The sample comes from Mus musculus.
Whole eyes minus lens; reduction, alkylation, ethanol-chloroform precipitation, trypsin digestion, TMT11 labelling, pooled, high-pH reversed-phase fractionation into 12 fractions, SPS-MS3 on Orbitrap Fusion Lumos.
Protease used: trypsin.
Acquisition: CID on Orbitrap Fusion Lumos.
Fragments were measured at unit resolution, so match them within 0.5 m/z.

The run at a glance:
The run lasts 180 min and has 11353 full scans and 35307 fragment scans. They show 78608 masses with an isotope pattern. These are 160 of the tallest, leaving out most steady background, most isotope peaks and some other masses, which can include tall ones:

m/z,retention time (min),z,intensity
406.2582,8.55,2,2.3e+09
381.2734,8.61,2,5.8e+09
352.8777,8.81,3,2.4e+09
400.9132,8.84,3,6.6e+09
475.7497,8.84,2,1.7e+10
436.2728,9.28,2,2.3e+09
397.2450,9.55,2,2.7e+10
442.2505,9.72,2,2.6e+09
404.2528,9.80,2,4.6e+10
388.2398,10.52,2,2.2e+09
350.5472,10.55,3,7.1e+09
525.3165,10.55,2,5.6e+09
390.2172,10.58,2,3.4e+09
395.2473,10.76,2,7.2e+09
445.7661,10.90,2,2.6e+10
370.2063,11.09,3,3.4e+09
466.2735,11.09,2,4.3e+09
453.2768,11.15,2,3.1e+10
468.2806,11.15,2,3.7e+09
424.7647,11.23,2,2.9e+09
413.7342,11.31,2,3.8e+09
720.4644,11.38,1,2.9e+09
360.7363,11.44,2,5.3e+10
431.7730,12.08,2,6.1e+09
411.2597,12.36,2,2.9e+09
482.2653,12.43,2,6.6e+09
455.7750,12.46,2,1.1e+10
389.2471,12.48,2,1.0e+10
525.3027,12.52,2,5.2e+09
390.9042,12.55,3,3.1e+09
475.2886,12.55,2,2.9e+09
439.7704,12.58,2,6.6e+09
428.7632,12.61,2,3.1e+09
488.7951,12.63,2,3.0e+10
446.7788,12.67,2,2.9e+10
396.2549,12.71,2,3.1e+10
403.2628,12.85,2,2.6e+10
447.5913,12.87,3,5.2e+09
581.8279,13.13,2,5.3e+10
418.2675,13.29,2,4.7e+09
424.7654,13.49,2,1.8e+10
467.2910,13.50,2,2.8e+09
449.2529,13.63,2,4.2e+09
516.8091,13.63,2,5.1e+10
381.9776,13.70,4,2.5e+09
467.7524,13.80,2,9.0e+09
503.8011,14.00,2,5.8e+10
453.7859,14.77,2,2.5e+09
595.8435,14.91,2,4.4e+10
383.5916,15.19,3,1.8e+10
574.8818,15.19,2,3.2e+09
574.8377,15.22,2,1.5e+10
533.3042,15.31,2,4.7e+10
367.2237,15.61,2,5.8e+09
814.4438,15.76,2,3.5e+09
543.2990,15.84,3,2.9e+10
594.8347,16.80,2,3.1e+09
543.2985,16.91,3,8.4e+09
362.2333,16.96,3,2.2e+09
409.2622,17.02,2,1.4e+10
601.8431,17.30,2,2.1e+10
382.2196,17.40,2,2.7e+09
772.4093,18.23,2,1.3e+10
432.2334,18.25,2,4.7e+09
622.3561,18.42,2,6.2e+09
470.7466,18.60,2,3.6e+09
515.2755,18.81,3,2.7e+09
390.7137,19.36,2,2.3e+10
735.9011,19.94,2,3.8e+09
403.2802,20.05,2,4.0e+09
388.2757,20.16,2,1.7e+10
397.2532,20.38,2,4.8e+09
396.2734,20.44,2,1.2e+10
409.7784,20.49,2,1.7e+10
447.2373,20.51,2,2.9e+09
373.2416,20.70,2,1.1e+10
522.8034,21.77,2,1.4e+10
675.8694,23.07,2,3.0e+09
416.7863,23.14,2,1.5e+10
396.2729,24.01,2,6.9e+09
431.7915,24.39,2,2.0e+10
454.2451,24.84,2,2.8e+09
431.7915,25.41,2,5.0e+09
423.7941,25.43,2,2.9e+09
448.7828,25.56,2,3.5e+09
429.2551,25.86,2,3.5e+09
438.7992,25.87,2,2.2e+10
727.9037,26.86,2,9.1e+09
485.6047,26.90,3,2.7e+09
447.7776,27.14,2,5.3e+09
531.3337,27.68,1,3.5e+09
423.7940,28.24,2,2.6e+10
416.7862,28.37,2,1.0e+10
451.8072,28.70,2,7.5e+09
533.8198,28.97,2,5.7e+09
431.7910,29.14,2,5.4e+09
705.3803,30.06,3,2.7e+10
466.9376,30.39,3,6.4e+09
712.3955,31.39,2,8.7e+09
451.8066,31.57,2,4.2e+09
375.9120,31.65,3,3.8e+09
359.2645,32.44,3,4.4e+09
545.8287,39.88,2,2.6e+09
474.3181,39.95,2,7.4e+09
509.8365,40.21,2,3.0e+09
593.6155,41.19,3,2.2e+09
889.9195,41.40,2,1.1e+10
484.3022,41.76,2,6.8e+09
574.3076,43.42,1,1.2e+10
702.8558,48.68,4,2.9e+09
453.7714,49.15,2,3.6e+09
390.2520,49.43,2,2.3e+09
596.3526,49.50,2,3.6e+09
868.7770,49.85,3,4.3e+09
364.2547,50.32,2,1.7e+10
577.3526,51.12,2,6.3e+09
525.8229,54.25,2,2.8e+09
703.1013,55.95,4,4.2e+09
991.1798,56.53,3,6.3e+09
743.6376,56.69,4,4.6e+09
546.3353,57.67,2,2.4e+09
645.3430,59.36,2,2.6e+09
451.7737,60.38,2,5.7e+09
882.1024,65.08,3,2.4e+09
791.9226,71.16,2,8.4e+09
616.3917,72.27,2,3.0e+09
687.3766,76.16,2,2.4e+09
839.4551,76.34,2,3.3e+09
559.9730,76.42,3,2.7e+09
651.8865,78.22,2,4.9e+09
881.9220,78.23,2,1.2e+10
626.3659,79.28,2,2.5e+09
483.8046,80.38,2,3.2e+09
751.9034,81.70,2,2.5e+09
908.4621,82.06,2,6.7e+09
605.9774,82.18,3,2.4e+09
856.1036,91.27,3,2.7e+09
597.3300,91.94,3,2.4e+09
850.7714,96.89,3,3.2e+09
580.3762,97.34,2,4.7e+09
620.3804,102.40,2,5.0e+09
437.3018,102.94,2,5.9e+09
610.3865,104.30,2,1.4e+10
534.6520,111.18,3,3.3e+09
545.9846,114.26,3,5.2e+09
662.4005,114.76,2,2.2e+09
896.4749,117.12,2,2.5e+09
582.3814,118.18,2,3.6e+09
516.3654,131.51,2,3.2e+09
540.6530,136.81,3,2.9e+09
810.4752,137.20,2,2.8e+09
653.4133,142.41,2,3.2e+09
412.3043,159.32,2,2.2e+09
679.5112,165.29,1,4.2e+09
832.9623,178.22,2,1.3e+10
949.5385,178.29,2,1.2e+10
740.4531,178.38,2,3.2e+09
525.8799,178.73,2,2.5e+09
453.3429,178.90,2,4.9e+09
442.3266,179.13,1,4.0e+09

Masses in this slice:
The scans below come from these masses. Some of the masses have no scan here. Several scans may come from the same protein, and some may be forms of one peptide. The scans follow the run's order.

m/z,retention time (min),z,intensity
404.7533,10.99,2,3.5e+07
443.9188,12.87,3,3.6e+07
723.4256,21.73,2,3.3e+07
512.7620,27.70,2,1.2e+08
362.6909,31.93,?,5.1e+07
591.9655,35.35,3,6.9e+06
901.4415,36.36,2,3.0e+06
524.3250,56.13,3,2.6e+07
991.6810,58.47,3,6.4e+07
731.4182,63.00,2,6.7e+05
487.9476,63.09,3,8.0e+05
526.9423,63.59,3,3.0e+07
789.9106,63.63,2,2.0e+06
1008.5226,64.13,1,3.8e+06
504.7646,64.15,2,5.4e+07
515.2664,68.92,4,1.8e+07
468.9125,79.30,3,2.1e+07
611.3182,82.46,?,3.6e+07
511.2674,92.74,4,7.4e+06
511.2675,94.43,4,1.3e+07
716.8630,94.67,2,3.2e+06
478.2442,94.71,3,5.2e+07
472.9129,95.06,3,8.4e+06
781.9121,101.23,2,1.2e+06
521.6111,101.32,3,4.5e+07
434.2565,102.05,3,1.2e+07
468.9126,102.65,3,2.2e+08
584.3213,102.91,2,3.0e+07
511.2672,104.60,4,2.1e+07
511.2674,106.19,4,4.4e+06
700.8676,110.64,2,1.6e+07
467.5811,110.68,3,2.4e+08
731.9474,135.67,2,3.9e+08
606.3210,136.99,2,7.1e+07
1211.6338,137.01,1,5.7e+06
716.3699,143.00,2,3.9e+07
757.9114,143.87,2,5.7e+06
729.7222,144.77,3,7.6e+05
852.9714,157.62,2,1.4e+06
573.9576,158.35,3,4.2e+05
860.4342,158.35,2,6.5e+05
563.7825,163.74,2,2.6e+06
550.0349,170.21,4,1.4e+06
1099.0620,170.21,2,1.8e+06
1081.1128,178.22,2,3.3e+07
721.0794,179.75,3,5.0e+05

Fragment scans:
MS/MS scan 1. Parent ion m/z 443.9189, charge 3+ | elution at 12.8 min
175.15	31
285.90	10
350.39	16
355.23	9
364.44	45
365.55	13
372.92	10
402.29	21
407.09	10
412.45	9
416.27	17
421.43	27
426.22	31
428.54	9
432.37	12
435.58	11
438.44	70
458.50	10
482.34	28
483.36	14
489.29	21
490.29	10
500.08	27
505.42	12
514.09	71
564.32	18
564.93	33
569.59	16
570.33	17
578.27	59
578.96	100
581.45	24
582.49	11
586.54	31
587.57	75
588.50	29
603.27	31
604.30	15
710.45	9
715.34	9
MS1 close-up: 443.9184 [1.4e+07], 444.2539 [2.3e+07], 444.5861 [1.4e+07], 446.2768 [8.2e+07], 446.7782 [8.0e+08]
Annotated peaks:
514.09  b7²⁺
578.27  b8²⁺
364.44  b4²⁺
175.15  y1
603.27  y5
482.34  b2-NH3
421.43  b5²⁺
581.45  b3-NH3
489.29  y4
416.27  y7²⁺
604.30  y5 13C
432.37  y3
582.49  b3-NH3 13C
412.45  b5-H2O²⁺
Best candidate: (+229.16)-RIVENGQER [0.99]
From: DnaJ homolog subfamily B member 6 (Dnajb6, O54946) (or a close relative)

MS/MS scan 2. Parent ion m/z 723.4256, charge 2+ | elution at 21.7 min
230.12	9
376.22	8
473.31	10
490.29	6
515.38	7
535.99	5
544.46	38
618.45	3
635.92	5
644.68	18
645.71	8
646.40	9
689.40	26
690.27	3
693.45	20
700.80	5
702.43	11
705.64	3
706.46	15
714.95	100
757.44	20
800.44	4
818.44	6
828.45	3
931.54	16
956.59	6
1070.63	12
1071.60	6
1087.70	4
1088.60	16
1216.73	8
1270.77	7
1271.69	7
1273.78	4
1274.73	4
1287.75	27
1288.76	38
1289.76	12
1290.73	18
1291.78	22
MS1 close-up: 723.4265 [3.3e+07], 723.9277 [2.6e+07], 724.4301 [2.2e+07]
Annotated peaks:
544.46  y7²⁺
689.40  y4
757.44  b4
931.54  y6
1070.63  b7
473.31  y2-NH3
376.22  y1
515.38  b2
1071.60  b7 13C
490.29  y2
818.44  y5
956.59  b6
1087.70  y7
618.45  y3
690.27  y4 13C
828.45  b5
Best candidate: (+229.16)-ERIEAQNK(+229.16) [0.99]
From: Myosin-1 (Myh1, Q5SX40) (or a close relative)

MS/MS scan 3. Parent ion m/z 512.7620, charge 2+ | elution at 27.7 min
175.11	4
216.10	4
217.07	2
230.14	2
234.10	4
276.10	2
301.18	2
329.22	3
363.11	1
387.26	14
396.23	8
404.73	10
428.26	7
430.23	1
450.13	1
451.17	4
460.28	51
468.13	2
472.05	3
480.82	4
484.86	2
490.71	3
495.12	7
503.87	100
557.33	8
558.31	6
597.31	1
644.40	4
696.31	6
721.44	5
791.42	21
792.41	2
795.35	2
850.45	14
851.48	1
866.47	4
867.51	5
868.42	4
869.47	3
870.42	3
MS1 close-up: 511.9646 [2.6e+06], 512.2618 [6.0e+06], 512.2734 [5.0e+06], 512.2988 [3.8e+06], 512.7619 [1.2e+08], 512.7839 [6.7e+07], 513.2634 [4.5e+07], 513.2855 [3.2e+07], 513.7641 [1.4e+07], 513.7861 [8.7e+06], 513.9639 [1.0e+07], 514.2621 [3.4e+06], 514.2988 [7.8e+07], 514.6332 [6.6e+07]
Annotated peaks:
503.87  precursor-H2O²⁺
791.42  b5
557.33  b3
428.26  b2
696.31  y6
234.10  y2
451.17  y4-NH3
644.40  b4
216.10  y2-H2O
329.22  b1
468.13  y4
792.41  b5 13C
450.13  y4-H2O
Best candidate: (+229.16)-VVESM(+15.99)QS [0.99]
From: Myosin-1 (Myh1, Q5SX40) (or a close relative)

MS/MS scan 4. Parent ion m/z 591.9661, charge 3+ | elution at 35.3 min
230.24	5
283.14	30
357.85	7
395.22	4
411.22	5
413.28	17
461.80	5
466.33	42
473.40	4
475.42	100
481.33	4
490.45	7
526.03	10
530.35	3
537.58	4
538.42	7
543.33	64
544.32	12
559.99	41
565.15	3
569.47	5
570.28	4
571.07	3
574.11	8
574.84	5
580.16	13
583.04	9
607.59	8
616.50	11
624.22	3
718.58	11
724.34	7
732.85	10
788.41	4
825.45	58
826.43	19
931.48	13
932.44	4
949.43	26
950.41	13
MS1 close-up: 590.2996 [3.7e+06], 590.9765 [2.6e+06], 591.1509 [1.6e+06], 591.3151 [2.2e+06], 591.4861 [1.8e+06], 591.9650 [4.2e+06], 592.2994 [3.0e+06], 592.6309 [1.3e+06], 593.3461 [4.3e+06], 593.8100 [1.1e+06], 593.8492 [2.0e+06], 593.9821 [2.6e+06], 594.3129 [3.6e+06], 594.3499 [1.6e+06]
Annotated peaks:
475.42  y9²⁺
543.33  b3
825.45  b6
466.33  y9-H2O²⁺
949.43  y9
826.43  b6 13C
413.28  b6²⁺
950.41  y9 13C
931.48  y9-H2O
544.32  b3 13C
616.50  y12²⁺
526.03  b9²⁺
724.34  y6
490.45  b8²⁺
461.80  b7²⁺
569.47  b10²⁺
481.33  b8-H2O²⁺
530.35  y10-H2O²⁺
Best candidate: (+229.16)-NQAPGQPGASQW(+3.99)GSR [0.35]
From: DAZ-associated protein 1 (Dazap1, Q9JII5), if the peptide is right

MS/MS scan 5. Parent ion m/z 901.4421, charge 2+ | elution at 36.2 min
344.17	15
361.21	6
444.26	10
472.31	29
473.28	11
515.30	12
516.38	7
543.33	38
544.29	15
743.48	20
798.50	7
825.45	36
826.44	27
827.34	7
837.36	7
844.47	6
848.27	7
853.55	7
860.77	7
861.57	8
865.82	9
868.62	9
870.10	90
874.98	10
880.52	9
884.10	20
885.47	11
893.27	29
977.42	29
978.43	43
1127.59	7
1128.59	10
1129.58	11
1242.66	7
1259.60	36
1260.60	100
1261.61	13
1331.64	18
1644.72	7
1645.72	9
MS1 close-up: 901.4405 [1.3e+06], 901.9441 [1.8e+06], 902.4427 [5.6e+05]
Annotated peaks:
543.33  b3
1259.60  y12
825.45  b6
472.31  b2
977.42  y9
893.27  precursor-NH3²⁺
344.17  b1
544.29  b3 13C
515.30  a3
473.28  b2 13C
444.26  a2
880.52  y8
1242.66  y12-NH3
Best candidate: (+229.16)-NQAPGQPGASQW(+31.99)GSR [0.35]
From: DAZ-associated protein 1 (Dazap1, Q9JII5), if the peptide is right

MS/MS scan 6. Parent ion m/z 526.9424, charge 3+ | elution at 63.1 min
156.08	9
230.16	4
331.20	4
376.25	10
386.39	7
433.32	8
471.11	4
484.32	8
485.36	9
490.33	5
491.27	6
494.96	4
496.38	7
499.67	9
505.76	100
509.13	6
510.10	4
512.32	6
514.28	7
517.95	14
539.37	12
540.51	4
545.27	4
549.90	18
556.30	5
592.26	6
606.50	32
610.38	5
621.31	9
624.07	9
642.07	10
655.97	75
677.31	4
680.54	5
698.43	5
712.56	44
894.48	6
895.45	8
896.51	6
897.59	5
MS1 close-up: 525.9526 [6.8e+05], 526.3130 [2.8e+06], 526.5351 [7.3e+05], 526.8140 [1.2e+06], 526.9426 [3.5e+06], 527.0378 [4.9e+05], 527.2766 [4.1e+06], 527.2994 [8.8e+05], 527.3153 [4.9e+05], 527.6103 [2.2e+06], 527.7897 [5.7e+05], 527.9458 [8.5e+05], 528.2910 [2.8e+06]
Annotated peaks:
655.97  b10²⁺
712.56  b11²⁺
606.50  b9²⁺
549.90  b8²⁺
485.36  b3 or b7²⁺
156.08  y1
512.32  y8²⁺
592.26  y5-H2O
610.38  y5
556.30  b4
331.20  b1
Best candidate: (+229.16)-TPGAM(+15.99)EHELVLH [0.90] / (+229.16)-TP(+15.99)GAMEHELVLH [0.05]
These differ only in where the modification sits.
From: Myosin-1 (Myh1, Q5SX40) (or a close relative)

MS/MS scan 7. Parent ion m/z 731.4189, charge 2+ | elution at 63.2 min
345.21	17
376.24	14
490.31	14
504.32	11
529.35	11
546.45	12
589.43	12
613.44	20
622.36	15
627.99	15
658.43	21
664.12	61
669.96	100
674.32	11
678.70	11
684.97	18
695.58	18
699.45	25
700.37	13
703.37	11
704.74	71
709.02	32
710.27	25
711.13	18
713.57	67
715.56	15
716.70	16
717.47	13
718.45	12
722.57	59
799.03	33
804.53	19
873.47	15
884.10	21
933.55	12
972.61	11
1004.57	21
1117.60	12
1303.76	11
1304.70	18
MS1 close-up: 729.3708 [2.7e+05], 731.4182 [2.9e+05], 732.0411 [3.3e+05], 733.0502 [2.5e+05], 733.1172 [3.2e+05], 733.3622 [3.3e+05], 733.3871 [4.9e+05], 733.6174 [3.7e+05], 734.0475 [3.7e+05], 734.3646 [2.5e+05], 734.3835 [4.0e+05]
Annotated peaks:
722.57  precursor-H2O²⁺
699.45  y4-H2O
658.43  b4
1004.57  y7
804.53  y5
345.21  b1
873.47  b6
490.31  y2
376.24  y1
700.37  y4-H2O 13C
717.47  y4
933.55  y6
589.43  y3
1117.60  y8
529.35  b3
972.61  b7
Best candidate: (+229.16)-DIAESQVNK(+229.16) [0.99]
From: Myosin-1 (Myh1, Q5SX40) (or a close relative)

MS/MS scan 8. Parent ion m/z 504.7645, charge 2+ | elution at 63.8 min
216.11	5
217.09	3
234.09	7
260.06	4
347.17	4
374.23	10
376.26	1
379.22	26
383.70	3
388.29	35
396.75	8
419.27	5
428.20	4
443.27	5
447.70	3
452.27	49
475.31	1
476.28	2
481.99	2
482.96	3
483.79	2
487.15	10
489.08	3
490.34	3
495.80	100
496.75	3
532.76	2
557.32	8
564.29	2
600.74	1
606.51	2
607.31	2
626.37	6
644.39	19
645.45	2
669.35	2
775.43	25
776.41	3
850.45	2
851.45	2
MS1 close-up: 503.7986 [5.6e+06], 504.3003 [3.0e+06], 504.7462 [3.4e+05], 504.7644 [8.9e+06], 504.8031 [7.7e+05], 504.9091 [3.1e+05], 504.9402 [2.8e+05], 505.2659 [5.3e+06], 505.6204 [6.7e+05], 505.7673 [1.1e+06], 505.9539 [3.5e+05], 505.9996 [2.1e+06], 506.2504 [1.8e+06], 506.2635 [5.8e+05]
Against scan 3, this peptide measures about 15.99 Da lighter. Shared peaks include scan 3's b2, b3, b4 and y2. Moved by the same mass: that scan's b5 to 775.43, y4 to 452.27.
Annotated peaks:
495.80  precursor-H2O²⁺
452.27  y4
775.43  b5
644.39  b4
557.32  b3
234.09  y2
626.37  b4-H2O
216.11  y2-H2O
428.20  b2
347.17  y3-H2O
776.41  b5 13C
564.29  y5-NH3
645.45  b4 13C
Best candidate: (+229.16)-VVESMQS [0.90]
From: Myosin-1 (Myh1, Q5SX40) (or a close relative)

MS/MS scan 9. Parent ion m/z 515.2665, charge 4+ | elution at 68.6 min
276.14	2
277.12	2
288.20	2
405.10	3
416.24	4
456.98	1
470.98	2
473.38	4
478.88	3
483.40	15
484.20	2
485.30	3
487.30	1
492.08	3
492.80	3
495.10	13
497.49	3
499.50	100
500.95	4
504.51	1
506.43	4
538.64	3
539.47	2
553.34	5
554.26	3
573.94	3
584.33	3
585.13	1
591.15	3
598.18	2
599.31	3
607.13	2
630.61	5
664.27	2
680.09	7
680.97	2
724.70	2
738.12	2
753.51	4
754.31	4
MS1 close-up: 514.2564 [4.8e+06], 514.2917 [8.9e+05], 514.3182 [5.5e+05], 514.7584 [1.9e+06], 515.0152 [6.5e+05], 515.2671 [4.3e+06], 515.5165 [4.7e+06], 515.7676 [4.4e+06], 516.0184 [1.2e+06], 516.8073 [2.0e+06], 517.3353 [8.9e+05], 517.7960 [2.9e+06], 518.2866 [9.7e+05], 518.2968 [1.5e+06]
Annotated peaks:
483.40  b7-H2O²⁺
680.09  b10²⁺
553.34  y4
416.24  y3
753.51  b11²⁺
485.30  b3
584.33  b4
573.94  b8²⁺
Best candidate: (+229.16)-TPGVM(+15.99)DHYLVM(+15.99)HQLR [0.99]
From: a variant or close relative of Myosin-1 (Myh1, Q5SX40)

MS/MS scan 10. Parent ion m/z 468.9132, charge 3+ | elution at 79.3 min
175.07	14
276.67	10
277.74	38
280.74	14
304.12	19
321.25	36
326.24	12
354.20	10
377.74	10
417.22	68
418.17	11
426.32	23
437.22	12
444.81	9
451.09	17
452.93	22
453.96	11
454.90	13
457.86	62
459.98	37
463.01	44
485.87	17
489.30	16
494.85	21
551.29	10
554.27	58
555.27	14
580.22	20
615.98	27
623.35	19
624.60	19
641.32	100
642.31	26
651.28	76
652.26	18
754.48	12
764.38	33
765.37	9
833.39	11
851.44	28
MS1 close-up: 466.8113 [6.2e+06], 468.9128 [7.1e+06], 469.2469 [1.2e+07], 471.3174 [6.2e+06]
Annotated peaks:
641.32  y5
651.28  b3
417.22  y3
554.27  y4
463.01  precursor-H2O³⁺
277.74  y4²⁺
321.25  y5²⁺
764.38  b4
851.44  b5
615.98  b8²⁺
642.31  y5 13C
426.32  b5²⁺
494.85  b6²⁺
580.22  b2
304.12  y2
623.35  a3 or y5-H2O
652.26  b3 13C
485.87  b6-H2O²⁺
555.27  y4 13C
175.07  y1
754.48  y6
418.17  y3 13C
833.39  b5-H2O
377.74  y6²⁺
551.29  b7²⁺
765.37  b4 13C
Best candidate: (+229.16)-W(+3.99)C(+57.02)ALSHLER [0.90]
From: Serotransferrin (Tf, Q921I1)

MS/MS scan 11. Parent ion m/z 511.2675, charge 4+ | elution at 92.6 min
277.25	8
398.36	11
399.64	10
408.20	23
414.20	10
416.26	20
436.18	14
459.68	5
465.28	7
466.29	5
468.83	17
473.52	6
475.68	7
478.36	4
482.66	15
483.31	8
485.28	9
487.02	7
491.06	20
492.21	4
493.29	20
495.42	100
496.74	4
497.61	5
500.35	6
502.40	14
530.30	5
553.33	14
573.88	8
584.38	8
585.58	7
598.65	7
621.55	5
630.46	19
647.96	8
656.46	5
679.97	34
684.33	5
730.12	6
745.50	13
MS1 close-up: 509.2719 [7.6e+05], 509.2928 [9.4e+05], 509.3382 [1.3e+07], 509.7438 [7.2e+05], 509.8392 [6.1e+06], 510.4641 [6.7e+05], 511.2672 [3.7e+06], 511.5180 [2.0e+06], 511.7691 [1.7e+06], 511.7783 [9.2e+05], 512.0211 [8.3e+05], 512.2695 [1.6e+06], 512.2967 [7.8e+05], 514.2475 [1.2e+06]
Compared with scan 9, this peptide measures about 16.00 Da lighter. Shared peaks include scan 9's b3, b4, b8²⁺, b10²⁺, y3 and y4. Shifted by that mass, divided by the ion's charge: scan 9's b11²⁺ to 745.50.
Annotated peaks:
679.97  b10²⁺
416.26  y3
630.46  b9²⁺
553.33  y4
745.50  b11²⁺
485.28  b3
573.88  b8²⁺
277.25  y4²⁺
483.31  b7-H2O²⁺
584.38  b4
730.12  y11²⁺
684.33  y5
656.46  y10²⁺
530.30  y8²⁺
Best candidate: (+229.16)-TPGVM(+15.99)DHYLVMHQLR [0.99]
From: a variant or close relative of Myosin-1 (Myh1, Q5SX40)

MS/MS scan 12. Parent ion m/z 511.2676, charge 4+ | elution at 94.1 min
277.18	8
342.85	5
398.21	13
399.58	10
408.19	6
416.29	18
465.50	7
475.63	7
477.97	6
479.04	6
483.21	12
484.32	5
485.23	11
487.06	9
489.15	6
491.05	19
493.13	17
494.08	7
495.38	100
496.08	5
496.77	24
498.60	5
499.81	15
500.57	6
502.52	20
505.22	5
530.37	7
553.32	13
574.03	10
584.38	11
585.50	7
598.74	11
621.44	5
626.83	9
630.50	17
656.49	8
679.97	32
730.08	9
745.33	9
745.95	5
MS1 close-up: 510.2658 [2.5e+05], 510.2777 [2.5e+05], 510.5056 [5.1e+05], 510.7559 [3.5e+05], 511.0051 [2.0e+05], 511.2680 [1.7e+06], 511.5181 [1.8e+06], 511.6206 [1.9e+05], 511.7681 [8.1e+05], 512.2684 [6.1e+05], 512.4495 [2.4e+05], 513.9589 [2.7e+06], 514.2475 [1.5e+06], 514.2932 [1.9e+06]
Same precursor as scan 11, but 2 min later. Shared peaks include that scan's b10²⁺, b11²⁺, y3, y4, y4²⁺, y8²⁺, y10²⁺ and y11²⁺.
Annotated peaks:
679.97  b10²⁺
416.29  y3
630.50  b9²⁺
553.32  y4
398.21  y3-H2O
483.21  b7-H2O²⁺
598.74  y9²⁺
485.23  b3
584.38  b4
574.03  b8²⁺
745.33  b11²⁺
487.06  y11³⁺
730.08  y11²⁺
277.18  y4²⁺
656.49  y10²⁺
530.37  y8²⁺
342.85  y5²⁺
Best candidate: (+229.16)-TPGVM(+15.99)DHYLVMHQLR [0.99]
From: a variant or close relative of Myosin-1 (Myh1, Q5SX40)

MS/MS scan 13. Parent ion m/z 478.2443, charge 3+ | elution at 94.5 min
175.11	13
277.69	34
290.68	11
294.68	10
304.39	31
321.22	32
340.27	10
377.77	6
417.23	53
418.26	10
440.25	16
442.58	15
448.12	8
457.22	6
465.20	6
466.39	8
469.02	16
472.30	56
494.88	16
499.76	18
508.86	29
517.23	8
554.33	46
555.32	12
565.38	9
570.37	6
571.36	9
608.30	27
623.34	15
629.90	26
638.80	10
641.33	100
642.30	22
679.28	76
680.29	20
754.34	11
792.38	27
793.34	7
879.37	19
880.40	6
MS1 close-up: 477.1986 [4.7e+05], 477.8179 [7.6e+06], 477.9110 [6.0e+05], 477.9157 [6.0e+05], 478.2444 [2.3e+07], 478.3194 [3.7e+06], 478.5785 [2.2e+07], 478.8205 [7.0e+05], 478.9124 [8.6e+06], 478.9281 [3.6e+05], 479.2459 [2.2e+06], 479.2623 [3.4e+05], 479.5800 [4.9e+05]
Compared with scan 10, this peptide measures about 27.99 Da heavier. The peaks in common include scan 10's y1, y3, y4, y4²⁺, y5, y5²⁺, y6 and y6²⁺. Moved by the same mass, divided by the ion's charge: that scan's b2 to 608.30, b3 to 679.28, b4 to 792.38, b5 to 879.37, b5²⁺ to 440.25.
Annotated peaks:
641.33  y5
679.28  b3
472.30  precursor-H2O³⁺
417.23  y3
554.33  y4
277.69  y4²⁺
321.22  y5²⁺
508.86  b6²⁺
608.30  b2
792.38  b4
629.90  b8²⁺
642.30  y5 13C
680.29  b3 13C
879.37  b5
499.76  b6-H2O²⁺
440.25  b5²⁺
623.34  y5-H2O
175.11  y1
555.32  y4 13C
754.34  y6
418.26  y3 13C
340.27  b3²⁺
565.38  b7²⁺
448.12  b1
793.34  b4 13C
377.77  y6²⁺
880.40  b5 13C
Best candidate: (+229.16)-W(+31.99)C(+57.02)ALSHLER [0.90]
From: Serotransferrin (Tf, Q921I1)

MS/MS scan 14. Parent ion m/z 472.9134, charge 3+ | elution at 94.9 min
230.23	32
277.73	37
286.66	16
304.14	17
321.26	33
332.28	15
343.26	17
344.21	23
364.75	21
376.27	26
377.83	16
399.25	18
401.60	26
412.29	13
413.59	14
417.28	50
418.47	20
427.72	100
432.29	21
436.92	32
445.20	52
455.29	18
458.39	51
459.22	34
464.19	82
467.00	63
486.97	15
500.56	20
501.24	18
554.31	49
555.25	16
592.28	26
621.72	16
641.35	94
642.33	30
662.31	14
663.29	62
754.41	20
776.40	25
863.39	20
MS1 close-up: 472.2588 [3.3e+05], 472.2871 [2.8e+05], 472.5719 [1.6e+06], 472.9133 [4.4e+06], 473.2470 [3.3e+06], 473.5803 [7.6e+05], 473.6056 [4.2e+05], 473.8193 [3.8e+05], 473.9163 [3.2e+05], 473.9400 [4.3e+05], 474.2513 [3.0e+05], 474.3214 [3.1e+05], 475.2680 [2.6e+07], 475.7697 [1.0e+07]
Relative to scan 10, this peptide measures about 12.00 Da heavier. Shared peaks include that scan's y2, y3, y4, y4²⁺, y5, y5²⁺, y6 and y6²⁺. Shifted by that mass, divided by the ion's charge: scan 10's b2 to 592.28, b3 to 663.29, b4 to 776.40, b5 to 863.39, b6²⁺ to 501.24.
Annotated peaks:
641.35  y5
467.00  precursor-H2O³⁺
663.29  b3
417.28  y3
554.31  y4
277.73  y4²⁺
321.26  y5²⁺
642.33  y5 13C
592.28  b2
776.40  b4
432.29  b1
863.39  b5
754.41  y6
399.25  y3-H2O
501.24  b6²⁺
304.14  y2
555.25  y4 13C
377.83  y6²⁺
621.72  b8²⁺
332.28  b3²⁺
413.59  y7²⁺
Best candidate: (+229.16)-W(+15.99)C(+57.02)ALSHLER [0.90]
From: Serotransferrin (Tf, Q921I1)

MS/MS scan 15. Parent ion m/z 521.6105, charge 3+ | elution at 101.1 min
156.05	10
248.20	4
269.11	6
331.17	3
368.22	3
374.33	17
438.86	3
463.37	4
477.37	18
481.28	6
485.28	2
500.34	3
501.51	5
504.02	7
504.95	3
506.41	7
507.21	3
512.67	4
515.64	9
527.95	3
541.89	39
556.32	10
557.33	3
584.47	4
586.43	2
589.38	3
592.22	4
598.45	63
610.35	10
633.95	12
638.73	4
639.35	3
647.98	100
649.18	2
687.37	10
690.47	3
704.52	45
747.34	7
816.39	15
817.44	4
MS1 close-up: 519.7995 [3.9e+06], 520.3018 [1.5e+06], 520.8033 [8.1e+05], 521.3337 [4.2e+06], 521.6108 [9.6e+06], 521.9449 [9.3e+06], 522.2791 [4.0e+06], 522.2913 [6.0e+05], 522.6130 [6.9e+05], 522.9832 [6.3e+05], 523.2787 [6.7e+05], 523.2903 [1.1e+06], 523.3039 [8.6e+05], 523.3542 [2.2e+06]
Compared with scan 6, the neutral mass is about 16.00 Da lighter. The peaks in common include scan 6's b1, b4, y1 and y5. Shifted by that mass, divided by the ion's charge: scan 6's b8²⁺ to 541.89, b9²⁺ to 598.45, b10²⁺ to 647.98, b11²⁺ to 704.52.
Annotated peaks:
647.98  b10²⁺
598.45  b9²⁺
704.52  b11²⁺
541.89  b8²⁺
477.37  b7²⁺
374.33  y6²⁺
816.39  b6
156.05  y1
556.32  b4
610.35  y5
687.37  b5
515.64  precursor-H2O³⁺
747.34  y6
269.11  y2
481.28  y4
817.44  b6 13C
463.37  y4-H2O
438.86  y7²⁺
331.17  b1
368.22  y3
557.33  b4 13C
485.28  b3
Best candidate: (+229.16)-TPGAMEHELVLH [0.99]
From: Myosin-1 (Myh1, Q5SX40) (or a close relative)

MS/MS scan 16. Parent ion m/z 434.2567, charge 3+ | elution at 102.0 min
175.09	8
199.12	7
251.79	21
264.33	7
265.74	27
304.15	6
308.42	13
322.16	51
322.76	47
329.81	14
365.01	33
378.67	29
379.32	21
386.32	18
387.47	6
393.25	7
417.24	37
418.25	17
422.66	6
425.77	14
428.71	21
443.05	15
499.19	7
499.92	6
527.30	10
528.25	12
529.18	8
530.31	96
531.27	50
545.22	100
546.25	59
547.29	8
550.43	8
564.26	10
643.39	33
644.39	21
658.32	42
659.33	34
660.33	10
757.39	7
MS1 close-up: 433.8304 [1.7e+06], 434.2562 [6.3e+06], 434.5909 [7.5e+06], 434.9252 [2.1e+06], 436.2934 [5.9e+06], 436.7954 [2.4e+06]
Annotated peaks:
545.22  y4
530.31  b2
322.16  b3²⁺
658.32  y5
417.24  y3
643.39  b3
378.67  b4²⁺
265.74  b2²⁺
386.32  y6²⁺
443.05  b5²⁺
329.81  y5²⁺
528.25  y4-NH3
527.30  y4-H2O
564.26  b7²⁺
175.09  y1
393.25  b1
499.19  b6²⁺
264.33  y4-H2O²⁺
304.15  y2
Best candidate: (+229.16)-YHLLQLER [0.99]
From: 5,6-dihydroxyindole-2-carboxylic acid oxidase (Tyrp1, P07147)

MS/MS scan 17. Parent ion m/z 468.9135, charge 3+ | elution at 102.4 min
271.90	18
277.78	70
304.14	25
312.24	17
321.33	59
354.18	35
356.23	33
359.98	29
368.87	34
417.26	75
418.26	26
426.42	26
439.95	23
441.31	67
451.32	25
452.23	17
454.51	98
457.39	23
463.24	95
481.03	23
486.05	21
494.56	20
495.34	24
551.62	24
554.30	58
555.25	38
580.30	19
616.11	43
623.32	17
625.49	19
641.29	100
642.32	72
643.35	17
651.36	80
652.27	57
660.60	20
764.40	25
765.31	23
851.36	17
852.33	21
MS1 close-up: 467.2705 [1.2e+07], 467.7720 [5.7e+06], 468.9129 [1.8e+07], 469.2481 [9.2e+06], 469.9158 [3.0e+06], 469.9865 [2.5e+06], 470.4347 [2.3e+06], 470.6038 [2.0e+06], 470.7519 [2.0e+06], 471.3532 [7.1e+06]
The same precursor as scan 10, but 23 min later. The peaks in common include scan 10's b7²⁺, b8²⁺, y2, y3, y4, y4²⁺, y5 and y5²⁺.
Annotated peaks:
641.29  y5
463.24  precursor-H2O³⁺
651.36  b3
417.26  y3
277.78  y4²⁺
321.33  y5²⁺
554.30  y4
616.11  b8²⁺
418.26  y3 13C
426.42  b5²⁺
304.14  y2
764.40  b4
551.62  b7²⁺
580.30  b2
623.32  a3 or y5-H2O
312.24  y5-H2O²⁺
851.36  b5
Best candidate: (+229.16)-W(+3.99)C(+57.02)ALSHLER [0.90]
From: Serotransferrin (Tf, Q921I1)

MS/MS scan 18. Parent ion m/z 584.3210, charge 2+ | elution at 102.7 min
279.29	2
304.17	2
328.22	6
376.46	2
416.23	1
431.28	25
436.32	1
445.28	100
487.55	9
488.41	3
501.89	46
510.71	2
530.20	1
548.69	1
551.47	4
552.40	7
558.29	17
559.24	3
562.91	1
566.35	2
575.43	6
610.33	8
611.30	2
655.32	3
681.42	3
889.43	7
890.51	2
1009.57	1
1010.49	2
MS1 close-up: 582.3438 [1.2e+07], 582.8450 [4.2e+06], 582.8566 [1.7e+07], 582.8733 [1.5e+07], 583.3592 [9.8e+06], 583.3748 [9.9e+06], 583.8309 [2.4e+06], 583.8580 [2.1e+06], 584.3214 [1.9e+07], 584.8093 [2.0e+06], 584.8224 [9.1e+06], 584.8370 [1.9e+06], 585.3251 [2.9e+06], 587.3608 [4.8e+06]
Annotated peaks:
445.28  b6²⁺
501.89  b7²⁺
558.29  b3
610.33  y5
889.43  b6
575.43  precursor-H2O²⁺
559.24  b3 13C
655.32  b4
681.42  y6
279.29  y2
611.30  y5 13C
890.51  b6 13C
416.23  y3
Best candidate: (+229.16)-QEAPPHIF [0.99]
From: Myosin-1 (Myh1, Q5SX40) (or a close relative)

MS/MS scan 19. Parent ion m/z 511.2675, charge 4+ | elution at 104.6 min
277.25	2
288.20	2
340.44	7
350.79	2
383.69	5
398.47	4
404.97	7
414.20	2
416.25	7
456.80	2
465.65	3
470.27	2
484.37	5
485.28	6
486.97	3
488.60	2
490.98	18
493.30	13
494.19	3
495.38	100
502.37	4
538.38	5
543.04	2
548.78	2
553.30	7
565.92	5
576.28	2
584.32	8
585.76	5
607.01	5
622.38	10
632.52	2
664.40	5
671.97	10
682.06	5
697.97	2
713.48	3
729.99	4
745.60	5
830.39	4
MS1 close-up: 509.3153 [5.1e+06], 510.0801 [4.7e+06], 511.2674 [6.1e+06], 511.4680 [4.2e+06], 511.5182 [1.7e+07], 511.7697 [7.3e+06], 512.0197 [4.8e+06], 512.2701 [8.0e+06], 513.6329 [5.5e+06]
The same precursor as scan 11, but 12 min later. A modification may sit on another residue here, which would move the fragments between the two sites. Shared peaks include scan 11's b3, b4, y3, y4 and y11²⁺.
Annotated peaks:
622.38  b9²⁺
671.97  b10²⁺
584.32  b4
416.25  y3
553.30  y4
485.28  b3
607.01  y9²⁺
664.40  y10²⁺
484.37  b7²⁺
538.38  y8²⁺
729.99  y11²⁺
830.39  b6
288.20  y2
Best candidate: (+229.16)-TPGVMDHYLVM(+15.99)HQLR [0.99]
From: a variant or close relative of Myosin-1 (Myh1, Q5SX40)

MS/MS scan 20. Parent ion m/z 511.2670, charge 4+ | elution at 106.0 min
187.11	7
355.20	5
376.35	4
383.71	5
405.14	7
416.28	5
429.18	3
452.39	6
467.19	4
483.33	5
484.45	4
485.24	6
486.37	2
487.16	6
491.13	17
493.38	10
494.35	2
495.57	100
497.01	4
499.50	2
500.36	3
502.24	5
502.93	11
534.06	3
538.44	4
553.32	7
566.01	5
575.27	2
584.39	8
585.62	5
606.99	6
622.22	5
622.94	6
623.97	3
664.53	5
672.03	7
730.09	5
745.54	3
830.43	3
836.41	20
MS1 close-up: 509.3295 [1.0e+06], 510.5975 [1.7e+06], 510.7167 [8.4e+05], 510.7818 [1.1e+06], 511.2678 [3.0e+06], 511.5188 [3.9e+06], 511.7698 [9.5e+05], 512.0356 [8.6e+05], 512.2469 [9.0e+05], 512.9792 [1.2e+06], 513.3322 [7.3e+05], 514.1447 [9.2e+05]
The same precursor as scan 11, but 13 min later. A modification may sit on another residue here, which would move the fragments between the two sites. The peaks in common include scan 11's b3, b4, b11²⁺, y3, y4 and y11²⁺.
Annotated peaks:
584.39  b4
672.03  b10²⁺
553.32  y4
485.24  b3
606.99  y9²⁺
416.28  y3
664.53  y10²⁺
730.09  y11²⁺
538.44  y8²⁺
830.43  b6
745.54  b11²⁺
486.37  b3 13C
Best candidate: (+229.16)-TPGVMDHYLVM(+15.99)HQLR [0.99]
From: a variant or close relative of Myosin-1 (Myh1, Q5SX40)

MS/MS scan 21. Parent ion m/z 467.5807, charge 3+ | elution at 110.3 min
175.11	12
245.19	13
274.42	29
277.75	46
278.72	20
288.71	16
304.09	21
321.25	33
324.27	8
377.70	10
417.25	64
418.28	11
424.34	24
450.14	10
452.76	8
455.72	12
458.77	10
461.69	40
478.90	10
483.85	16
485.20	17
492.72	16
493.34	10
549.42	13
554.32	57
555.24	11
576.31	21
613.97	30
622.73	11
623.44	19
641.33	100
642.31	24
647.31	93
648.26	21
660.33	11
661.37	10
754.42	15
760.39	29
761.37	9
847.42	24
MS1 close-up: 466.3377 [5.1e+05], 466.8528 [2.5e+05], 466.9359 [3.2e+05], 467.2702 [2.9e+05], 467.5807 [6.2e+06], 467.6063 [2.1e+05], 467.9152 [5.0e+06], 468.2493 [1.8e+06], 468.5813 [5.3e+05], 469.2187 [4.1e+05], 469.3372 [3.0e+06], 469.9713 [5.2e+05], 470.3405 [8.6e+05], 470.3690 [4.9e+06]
Relative to scan 10, this peptide measures about 4.00 Da lighter. Recurring here: scan 10's y2, y3, y4, y4²⁺, y5, y5²⁺, y6 and y6²⁺. Shifted by that mass, divided by the ion's charge: scan 10's b2 to 576.31, b3 to 647.31, b4 to 760.39, b5 to 847.42, b5²⁺ to 424.34.
Annotated peaks:
641.33  y5
647.31  b3
417.25  y3
554.32  y4
277.75  y4²⁺
461.69  precursor-H2O³⁺
321.25  y5²⁺
613.97  b8²⁺
760.39  b4
847.42  b5
424.34  b5²⁺
642.31  y5 13C
576.31  b2
648.26  b3 13C
304.09  y2
483.85  b6-H2O²⁺
492.72  b6²⁺
754.42  y6
549.42  b7²⁺
175.11  y1
418.28  y3 13C
555.24  y4 13C
377.70  y6²⁺
761.37  b4 13C
324.27  b3²⁺
Best candidate: (+229.16)-WC(+57.02)ALSHLER [0.99]
From: Serotransferrin (Tf, Q921I1)

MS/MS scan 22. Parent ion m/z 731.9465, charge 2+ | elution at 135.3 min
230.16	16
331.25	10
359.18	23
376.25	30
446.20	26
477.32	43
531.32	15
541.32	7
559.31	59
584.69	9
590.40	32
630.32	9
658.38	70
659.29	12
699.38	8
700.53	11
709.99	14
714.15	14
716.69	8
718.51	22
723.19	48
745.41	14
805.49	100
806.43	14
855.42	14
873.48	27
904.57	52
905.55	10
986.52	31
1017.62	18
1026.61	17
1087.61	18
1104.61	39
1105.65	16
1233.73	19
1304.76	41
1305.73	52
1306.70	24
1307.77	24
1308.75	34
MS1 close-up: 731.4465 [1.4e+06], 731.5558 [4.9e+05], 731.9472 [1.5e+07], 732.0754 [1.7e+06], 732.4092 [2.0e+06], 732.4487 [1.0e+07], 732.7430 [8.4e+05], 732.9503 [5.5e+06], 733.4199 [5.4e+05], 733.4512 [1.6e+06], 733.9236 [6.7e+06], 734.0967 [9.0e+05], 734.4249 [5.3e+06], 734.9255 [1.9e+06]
Annotated peaks:
805.49  y5
658.38  b4
559.31  b3
904.57  y6
723.19  precursor-H2O²⁺
477.32  y2
1104.61  y8
590.40  y3
986.52  b7
376.25  y1
873.48  b6
446.20  b2
359.18  b1
718.51  y4
1017.62  y7
1087.61  b8
1105.65  y8 13C
531.32  a3
855.42  b6-H2O
806.43  y5 13C
745.41  b5
659.29  b4 13C
700.53  y4-H2O
331.25  a1
905.55  y6 13C
541.32  b3-H2O
Best candidate: (+229.16)-ESLVSQLTK(+229.16) [0.99]
From: a variant or close relative of Myosin-1 (Myh1, Q5SX40)

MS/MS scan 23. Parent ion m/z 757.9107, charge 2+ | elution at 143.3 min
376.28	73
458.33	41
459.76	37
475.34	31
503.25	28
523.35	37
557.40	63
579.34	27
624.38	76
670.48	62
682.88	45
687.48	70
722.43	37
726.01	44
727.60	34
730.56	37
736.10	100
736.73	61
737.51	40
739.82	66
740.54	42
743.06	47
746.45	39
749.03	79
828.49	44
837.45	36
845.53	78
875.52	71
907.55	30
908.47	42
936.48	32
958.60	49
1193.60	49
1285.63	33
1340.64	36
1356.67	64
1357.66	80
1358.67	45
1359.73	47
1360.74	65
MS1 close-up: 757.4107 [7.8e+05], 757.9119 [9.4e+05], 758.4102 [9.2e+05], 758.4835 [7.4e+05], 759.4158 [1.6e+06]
Annotated peaks:
749.03  precursor-H2O²⁺
1193.60  b10
837.45  b6
1340.64  b11
936.48  b7
907.55  y8
579.34  y5
Best candidate: (+229.16)-GSSFQTVSAVFR [0.99]
From: a variant or close relative of Myosin-1 (Myh1, Q5SX40)

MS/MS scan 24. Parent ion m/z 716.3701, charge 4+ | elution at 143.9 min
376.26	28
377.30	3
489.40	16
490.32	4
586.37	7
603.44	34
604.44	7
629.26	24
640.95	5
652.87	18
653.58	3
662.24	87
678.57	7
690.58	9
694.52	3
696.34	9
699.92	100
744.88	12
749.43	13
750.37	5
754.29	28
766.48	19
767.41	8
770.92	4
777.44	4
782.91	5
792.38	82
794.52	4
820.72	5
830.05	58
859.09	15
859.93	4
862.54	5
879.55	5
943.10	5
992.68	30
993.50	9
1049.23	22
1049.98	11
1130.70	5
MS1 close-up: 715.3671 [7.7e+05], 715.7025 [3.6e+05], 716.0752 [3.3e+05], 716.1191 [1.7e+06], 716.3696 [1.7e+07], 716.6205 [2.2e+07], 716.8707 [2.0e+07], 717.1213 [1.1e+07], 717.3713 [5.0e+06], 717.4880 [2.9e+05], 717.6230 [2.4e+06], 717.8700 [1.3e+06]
Annotated peaks:
699.92  b16³⁺
662.24  b15³⁺
792.38  b18³⁺
830.05  b19³⁺
603.44  y3
992.68  b15²⁺
754.29  b17³⁺ or y11-H2O²⁺
376.26  y1
629.26  b14³⁺
1049.23  b16²⁺
766.48  y4
489.40  y2
859.09  b12²⁺
749.43  y4-NH3
767.41  y4 13C
586.37  y3-NH3
604.44  y3 13C
943.10  b14²⁺
1130.70  b17²⁺
862.54  y5-NH3
750.37  b4
879.55  y5
794.52  b11²⁺
490.32  y2 13C
377.30  y1 13C
Best candidate: (+229.16)-IEDM(+31.99)AMM(+15.99)THLHEPAVLYNLK(+229.16) [0.45] / (+229.16)-IEDM(+31.99)AM(+15.99)MTHLHEPAVLYNLK(+229.16) [0.30] / (+229.16)-IEDMAM(+31.99)M(+15.99)THLHEPAVLYNLK(+229.16) [0.10]
These differ only in where the modification sits.
From: Myosin-1 (Myh1, Q5SX40) (or a close relative)

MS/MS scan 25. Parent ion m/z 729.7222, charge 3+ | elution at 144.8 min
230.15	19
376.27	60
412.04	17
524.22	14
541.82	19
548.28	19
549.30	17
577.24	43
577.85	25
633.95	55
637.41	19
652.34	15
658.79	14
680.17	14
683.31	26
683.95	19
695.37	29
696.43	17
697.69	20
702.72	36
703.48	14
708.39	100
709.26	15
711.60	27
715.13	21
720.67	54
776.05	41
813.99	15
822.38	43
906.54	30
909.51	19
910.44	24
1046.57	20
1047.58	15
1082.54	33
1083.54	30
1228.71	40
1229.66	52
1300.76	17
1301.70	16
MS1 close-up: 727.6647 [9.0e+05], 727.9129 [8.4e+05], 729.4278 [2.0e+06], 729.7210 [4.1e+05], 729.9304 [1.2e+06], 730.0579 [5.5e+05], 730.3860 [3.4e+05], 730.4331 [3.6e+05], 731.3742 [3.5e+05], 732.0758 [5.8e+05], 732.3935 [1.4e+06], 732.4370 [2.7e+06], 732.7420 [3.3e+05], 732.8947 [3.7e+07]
Annotated peaks:
708.39  y4
376.27  y1
633.95  b10²⁺
577.24  b9²⁺
822.38  y5
776.05  b13²⁺
1082.54  b8
906.54  b15²⁺
683.31  b11²⁺ or b5-H2O
541.82  b8²⁺
637.41  y3
412.04  y5²⁺ or b2-H2O
709.26  y4 13C
Best candidate: (+229.16)-EAALSYM(+15.99)AALVNANM(+15.99)K(+229.16) [0.90]
From: Ubiquitin conjugation factor E4 B (Ube4b, Q9ES00)

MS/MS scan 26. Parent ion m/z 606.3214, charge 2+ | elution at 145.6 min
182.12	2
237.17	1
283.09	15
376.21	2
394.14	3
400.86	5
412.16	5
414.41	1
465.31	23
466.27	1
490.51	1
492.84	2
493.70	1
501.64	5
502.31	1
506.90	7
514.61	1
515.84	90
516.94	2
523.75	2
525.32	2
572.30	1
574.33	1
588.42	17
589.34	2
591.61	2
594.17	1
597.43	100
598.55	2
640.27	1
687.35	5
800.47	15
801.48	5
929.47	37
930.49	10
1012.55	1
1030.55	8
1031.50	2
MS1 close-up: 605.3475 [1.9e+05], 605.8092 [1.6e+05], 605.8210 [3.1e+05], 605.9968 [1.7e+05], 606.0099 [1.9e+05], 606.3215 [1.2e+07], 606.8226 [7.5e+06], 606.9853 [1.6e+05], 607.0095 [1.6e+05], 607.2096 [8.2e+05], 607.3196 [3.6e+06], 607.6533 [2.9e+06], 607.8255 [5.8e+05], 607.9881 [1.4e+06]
Annotated peaks:
597.43  precursor-H2O²⁺
929.47  b7
800.47  b6
283.09  y2
930.49  b7 13C
1030.55  b8
412.16  y3
687.35  b5
801.48  b6 13C
394.14  y3-H2O
182.12  y1
1031.50  b8 13C
1012.55  b8-H2O
572.30  b4
Best candidate: (+229.16)-LASADIETY [0.99]
From: Myosin-1 (Myh1, Q5SX40) (or a close relative)

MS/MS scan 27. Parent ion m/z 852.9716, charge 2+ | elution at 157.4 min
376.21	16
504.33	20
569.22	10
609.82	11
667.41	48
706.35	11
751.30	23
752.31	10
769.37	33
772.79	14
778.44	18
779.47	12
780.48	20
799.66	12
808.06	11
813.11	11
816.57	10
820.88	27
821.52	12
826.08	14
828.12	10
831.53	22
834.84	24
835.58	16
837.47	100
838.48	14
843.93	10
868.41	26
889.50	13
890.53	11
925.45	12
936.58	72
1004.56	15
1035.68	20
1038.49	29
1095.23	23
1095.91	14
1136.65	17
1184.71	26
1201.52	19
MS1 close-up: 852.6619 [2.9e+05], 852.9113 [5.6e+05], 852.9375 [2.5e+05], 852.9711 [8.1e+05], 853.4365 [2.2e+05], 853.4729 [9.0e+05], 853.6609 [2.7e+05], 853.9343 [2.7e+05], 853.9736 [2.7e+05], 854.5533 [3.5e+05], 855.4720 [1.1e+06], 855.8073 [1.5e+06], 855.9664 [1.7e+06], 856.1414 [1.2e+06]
Annotated peaks:
837.47  y5
936.58  y6
667.41  y3
769.37  b7
1038.49  b10
868.41  b8
751.30  b7-H2O
780.48  y4
504.33  y2
1035.68  y7
1201.52  b11
1136.65  y8
376.21  y1
838.48  y5 13C
925.45  b9
843.93  precursor-H2O²⁺
569.22  b5
Best candidate: DPLNETVVGLYQK(+229.16) [0.99]
From: Myosin-1 (Myh1, Q5SX40) (or a close relative)

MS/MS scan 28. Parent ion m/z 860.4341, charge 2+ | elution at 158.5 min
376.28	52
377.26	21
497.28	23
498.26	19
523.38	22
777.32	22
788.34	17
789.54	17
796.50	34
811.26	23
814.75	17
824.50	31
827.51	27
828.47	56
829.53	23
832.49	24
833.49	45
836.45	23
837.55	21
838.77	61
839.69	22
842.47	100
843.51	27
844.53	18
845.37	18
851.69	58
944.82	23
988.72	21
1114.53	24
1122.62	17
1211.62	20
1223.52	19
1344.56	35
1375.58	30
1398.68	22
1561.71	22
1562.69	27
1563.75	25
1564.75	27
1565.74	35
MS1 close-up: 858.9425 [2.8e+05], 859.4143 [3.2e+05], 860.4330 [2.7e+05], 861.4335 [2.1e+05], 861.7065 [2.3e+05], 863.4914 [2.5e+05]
Annotated peaks:
851.69  precursor-H2O²⁺
376.28  y1
1344.56  b9
796.50  y4
1375.58  y9
1114.53  y7
523.38  y2
777.32  b5
Best candidate: (+229.16)-DC(+57.02)TGNFC(+57.02)LFK(+229.16) [0.99]
From: Serotransferrin (Tf, Q921I1)

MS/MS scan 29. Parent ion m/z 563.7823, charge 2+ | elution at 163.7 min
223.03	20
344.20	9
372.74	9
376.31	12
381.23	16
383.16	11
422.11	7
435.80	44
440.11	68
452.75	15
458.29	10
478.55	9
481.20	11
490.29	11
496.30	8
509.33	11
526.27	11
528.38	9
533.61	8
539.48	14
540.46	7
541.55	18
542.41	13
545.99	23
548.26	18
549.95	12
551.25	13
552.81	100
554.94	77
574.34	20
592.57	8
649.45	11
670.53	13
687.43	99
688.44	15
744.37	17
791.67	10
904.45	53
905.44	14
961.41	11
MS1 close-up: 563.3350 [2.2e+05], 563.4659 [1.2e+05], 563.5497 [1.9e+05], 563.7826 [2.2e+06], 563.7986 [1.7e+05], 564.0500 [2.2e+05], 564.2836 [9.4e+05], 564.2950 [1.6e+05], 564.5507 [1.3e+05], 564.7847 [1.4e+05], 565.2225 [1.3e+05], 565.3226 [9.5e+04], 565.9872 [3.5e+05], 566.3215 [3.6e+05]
Annotated peaks:
687.43  b4
554.94  precursor-H2O²⁺
440.11  y4
904.45  b6
223.03  y2
574.34  b3
744.37  b5
688.44  b4 13C
905.44  b6 13C
961.41  b7
383.16  y3
422.11  y4-H2O
Best candidate: (+229.16)-AC(+57.02)LIGC(+57.02)GF [0.99]
From: All-trans-retinol dehydrogenase [NAD(+)] ADH7 (Adh7, Q64437)

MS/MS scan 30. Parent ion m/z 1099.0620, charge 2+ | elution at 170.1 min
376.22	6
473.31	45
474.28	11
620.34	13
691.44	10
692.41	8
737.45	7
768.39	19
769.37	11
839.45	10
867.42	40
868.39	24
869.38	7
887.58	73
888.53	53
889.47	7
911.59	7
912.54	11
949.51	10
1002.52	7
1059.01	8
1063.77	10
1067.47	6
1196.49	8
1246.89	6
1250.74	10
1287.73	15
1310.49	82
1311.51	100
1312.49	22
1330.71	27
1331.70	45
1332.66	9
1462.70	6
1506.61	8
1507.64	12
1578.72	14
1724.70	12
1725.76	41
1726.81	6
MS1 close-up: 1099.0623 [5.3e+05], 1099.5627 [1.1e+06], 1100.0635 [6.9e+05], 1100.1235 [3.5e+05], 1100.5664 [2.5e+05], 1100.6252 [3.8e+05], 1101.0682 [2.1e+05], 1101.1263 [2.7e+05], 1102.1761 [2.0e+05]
Annotated peaks:
1310.49  b10
887.58  y6
888.53  y6 13C
473.31  y2
867.42  b6
1330.71  y10
868.39  b6 13C
768.39  b5
620.34  y3
1724.70  b14
769.37  b5 13C
474.28  y2 13C
691.44  y4
839.45  a6
1506.61  b12
1002.52  y7
376.22  y1
Best candidate: (+229.16)-FSGSC(+57.02)VPC(+57.02)ADPVAFPK(+229.16) [0.99]
From: Serotransferrin (Tf, Q921I1)

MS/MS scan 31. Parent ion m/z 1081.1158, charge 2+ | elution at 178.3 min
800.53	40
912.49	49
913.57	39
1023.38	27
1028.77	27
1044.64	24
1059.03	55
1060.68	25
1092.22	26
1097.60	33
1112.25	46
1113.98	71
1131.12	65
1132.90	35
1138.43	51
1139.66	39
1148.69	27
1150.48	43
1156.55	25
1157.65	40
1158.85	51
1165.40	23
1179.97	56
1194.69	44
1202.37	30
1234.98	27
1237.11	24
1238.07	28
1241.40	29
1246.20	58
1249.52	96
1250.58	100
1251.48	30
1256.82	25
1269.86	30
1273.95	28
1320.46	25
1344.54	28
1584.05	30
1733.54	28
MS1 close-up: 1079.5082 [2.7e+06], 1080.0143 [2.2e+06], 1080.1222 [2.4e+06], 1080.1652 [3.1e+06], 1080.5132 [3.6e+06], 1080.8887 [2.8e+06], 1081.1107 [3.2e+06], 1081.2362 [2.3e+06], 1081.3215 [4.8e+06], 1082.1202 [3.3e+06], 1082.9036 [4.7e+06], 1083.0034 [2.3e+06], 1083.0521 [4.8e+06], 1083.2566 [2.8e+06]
Annotated peaks:
1249.52  y9
1138.43  b9
912.49  b7
1584.05  b13
1344.54  y10-H2O
1023.38  y7
Best candidate: (+229.16)-ILNASAIPEGQFIDSK(+229.16) [0.60]
From: a variant or close relative of Myosin-1 (Myh1, Q5SX40), if the peptide is right

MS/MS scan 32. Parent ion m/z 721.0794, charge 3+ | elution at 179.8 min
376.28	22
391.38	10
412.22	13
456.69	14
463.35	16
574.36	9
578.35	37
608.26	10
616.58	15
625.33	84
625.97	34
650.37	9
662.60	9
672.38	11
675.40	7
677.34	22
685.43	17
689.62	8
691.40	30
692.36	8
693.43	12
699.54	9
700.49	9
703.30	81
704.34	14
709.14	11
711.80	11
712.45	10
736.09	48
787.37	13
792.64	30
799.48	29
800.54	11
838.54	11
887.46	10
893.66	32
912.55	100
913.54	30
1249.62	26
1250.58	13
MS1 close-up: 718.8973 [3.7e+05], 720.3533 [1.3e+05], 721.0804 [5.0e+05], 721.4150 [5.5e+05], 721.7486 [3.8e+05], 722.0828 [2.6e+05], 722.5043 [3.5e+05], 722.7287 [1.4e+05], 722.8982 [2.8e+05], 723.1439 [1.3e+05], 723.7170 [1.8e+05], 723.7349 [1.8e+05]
Annotated peaks:
912.55  b7
625.33  y9²⁺
736.09  b12²⁺
578.35  y3
893.66  b15²⁺
913.54  b7 13C
792.64  b13²⁺
691.40  y4
799.48  b6
1249.62  y9
376.28  y1
463.35  y2
1250.58  y9 13C
800.54  b6 13C
838.54  y5
700.49  a5
662.60  b11²⁺
692.36  y4 13C
Best candidate: (+229.16)-ILNASAIPEGQFIDSK(+229.16) [0.99]
From: a variant or close relative of Myosin-1 (Myh1, Q5SX40)

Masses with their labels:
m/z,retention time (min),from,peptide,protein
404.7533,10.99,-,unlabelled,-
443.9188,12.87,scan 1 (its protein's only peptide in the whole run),(+229.16)-RIVENGQER,Dnajb6 (or a close relative) (rests on one peptide)
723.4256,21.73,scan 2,(+229.16)-ERIEAQNK(+229.16),Myh1 (or a close relative)
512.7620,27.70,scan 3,(+229.16)-VVESM(+15.99)QS,Myh1 (or a close relative)
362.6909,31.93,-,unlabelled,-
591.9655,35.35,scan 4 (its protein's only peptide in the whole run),(+229.16)-NQAPGQPGASQW(+3.99)GSR (only a guess),"Dazap1, if the peptide is right (rests on one peptide)"
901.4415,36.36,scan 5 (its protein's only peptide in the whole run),(+229.16)-NQAPGQPGASQW(+31.99)GSR (only a guess),"Dazap1, if the peptide is right (rests on one peptide)"
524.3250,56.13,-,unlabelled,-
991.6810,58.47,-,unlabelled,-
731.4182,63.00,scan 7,(+229.16)-DIAESQVNK(+229.16),Myh1 (or a close relative)
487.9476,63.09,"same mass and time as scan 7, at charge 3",(+229.16)-DIAESQVNK(+229.16),Myh1 (or a close relative)
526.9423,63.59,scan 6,(+229.16)-TPGAM(+15.99)EHELVLH (site uncertain),Myh1 (or a close relative)
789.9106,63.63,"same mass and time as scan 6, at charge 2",(+229.16)-TPGAM(+15.99)EHELVLH (site uncertain),Myh1 (or a close relative)
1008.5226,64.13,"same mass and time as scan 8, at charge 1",(+229.16)-VVESMQS,Myh1 (or a close relative)
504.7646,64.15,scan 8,(+229.16)-VVESMQS,Myh1 (or a close relative)
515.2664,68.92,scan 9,(+229.16)-TPGVM(+15.99)DHYLVM(+15.99)HQLR,a variant or close relative of Myh1
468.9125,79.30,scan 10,(+229.16)-W(+3.99)C(+57.02)ALSHLER,Tf
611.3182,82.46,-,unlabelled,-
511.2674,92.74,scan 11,(+229.16)-TPGVM(+15.99)DHYLVMHQLR,a variant or close relative of Myh1
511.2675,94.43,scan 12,(+229.16)-TPGVM(+15.99)DHYLVMHQLR,a variant or close relative of Myh1
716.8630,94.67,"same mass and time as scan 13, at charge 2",(+229.16)-W(+31.99)C(+57.02)ALSHLER,Tf
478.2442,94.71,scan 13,(+229.16)-W(+31.99)C(+57.02)ALSHLER,Tf
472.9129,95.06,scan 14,(+229.16)-W(+15.99)C(+57.02)ALSHLER,Tf
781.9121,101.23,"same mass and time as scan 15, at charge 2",(+229.16)-TPGAMEHELVLH,Myh1 (or a close relative)
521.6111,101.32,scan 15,(+229.16)-TPGAMEHELVLH,Myh1 (or a close relative)
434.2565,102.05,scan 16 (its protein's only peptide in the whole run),(+229.16)-YHLLQLER,Tyrp1 (rests on one peptide)
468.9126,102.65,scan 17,(+229.16)-W(+3.99)C(+57.02)ALSHLER,Tf
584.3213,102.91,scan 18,(+229.16)-QEAPPHIF,Myh1 (or a close relative)
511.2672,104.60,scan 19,(+229.16)-TPGVMDHYLVM(+15.99)HQLR,a variant or close relative of Myh1
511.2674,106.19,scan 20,(+229.16)-TPGVMDHYLVM(+15.99)HQLR,a variant or close relative of Myh1
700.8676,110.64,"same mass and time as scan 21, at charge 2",(+229.16)-WC(+57.02)ALSHLER,Tf
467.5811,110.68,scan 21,(+229.16)-WC(+57.02)ALSHLER,Tf
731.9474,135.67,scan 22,(+229.16)-ESLVSQLTK(+229.16),a variant or close relative of Myh1
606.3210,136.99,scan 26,(+229.16)-LASADIETY,Myh1 (or a close relative)
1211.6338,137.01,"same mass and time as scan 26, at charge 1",(+229.16)-LASADIETY,Myh1 (or a close relative)
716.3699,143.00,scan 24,(+229.16)-IEDM(+31.99)AMM(+15.99)THLHEPAVLYNLK(+229.16) (site uncertain),Myh1 (or a close relative)
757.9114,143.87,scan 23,(+229.16)-GSSFQTVSAVFR,a variant or close relative of Myh1
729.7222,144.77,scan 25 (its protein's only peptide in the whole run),(+229.16)-EAALSYM(+15.99)AALVNANM(+15.99)K(+229.16),Ube4b (rests on one peptide)
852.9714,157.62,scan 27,DPLNETVVGLYQK(+229.16),Myh1 (or a close relative)
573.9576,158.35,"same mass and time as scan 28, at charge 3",(+229.16)-DC(+57.02)TGNFC(+57.02)LFK(+229.16),Tf
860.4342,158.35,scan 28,(+229.16)-DC(+57.02)TGNFC(+57.02)LFK(+229.16),Tf
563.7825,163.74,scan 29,(+229.16)-AC(+57.02)LIGC(+57.02)GF,Adh7
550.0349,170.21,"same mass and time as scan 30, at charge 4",(+229.16)-FSGSC(+57.02)VPC(+57.02)ADPVAFPK(+229.16),Tf
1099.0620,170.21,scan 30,(+229.16)-FSGSC(+57.02)VPC(+57.02)ADPVAFPK(+229.16),Tf
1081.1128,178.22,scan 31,(+229.16)-ILNASAIPEGQFIDSK(+229.16) (uncertain),"a variant or close relative of Myh1, if the peptide is right"
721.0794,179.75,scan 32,(+229.16)-ILNASAIPEGQFIDSK(+229.16),a variant or close relative of Myh1

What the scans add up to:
- Scans 2, 3, 6, 7, 8, 9, 11, 12, 15, 18, 19, 20, 22, 23, 24, 26, 27 and 32: 12 peptides of Myosin-1 (Myh1, Q5SX40) or of its close relatives. Scan 31 may belong here too.
- Scans 10, 13, 14, 17, 21, 28 and 30: 3 peptides of Serotransferrin (Tf, Q921I1). These scans cover residues 173-188, 362-370 and 632-641 of its 697 residues.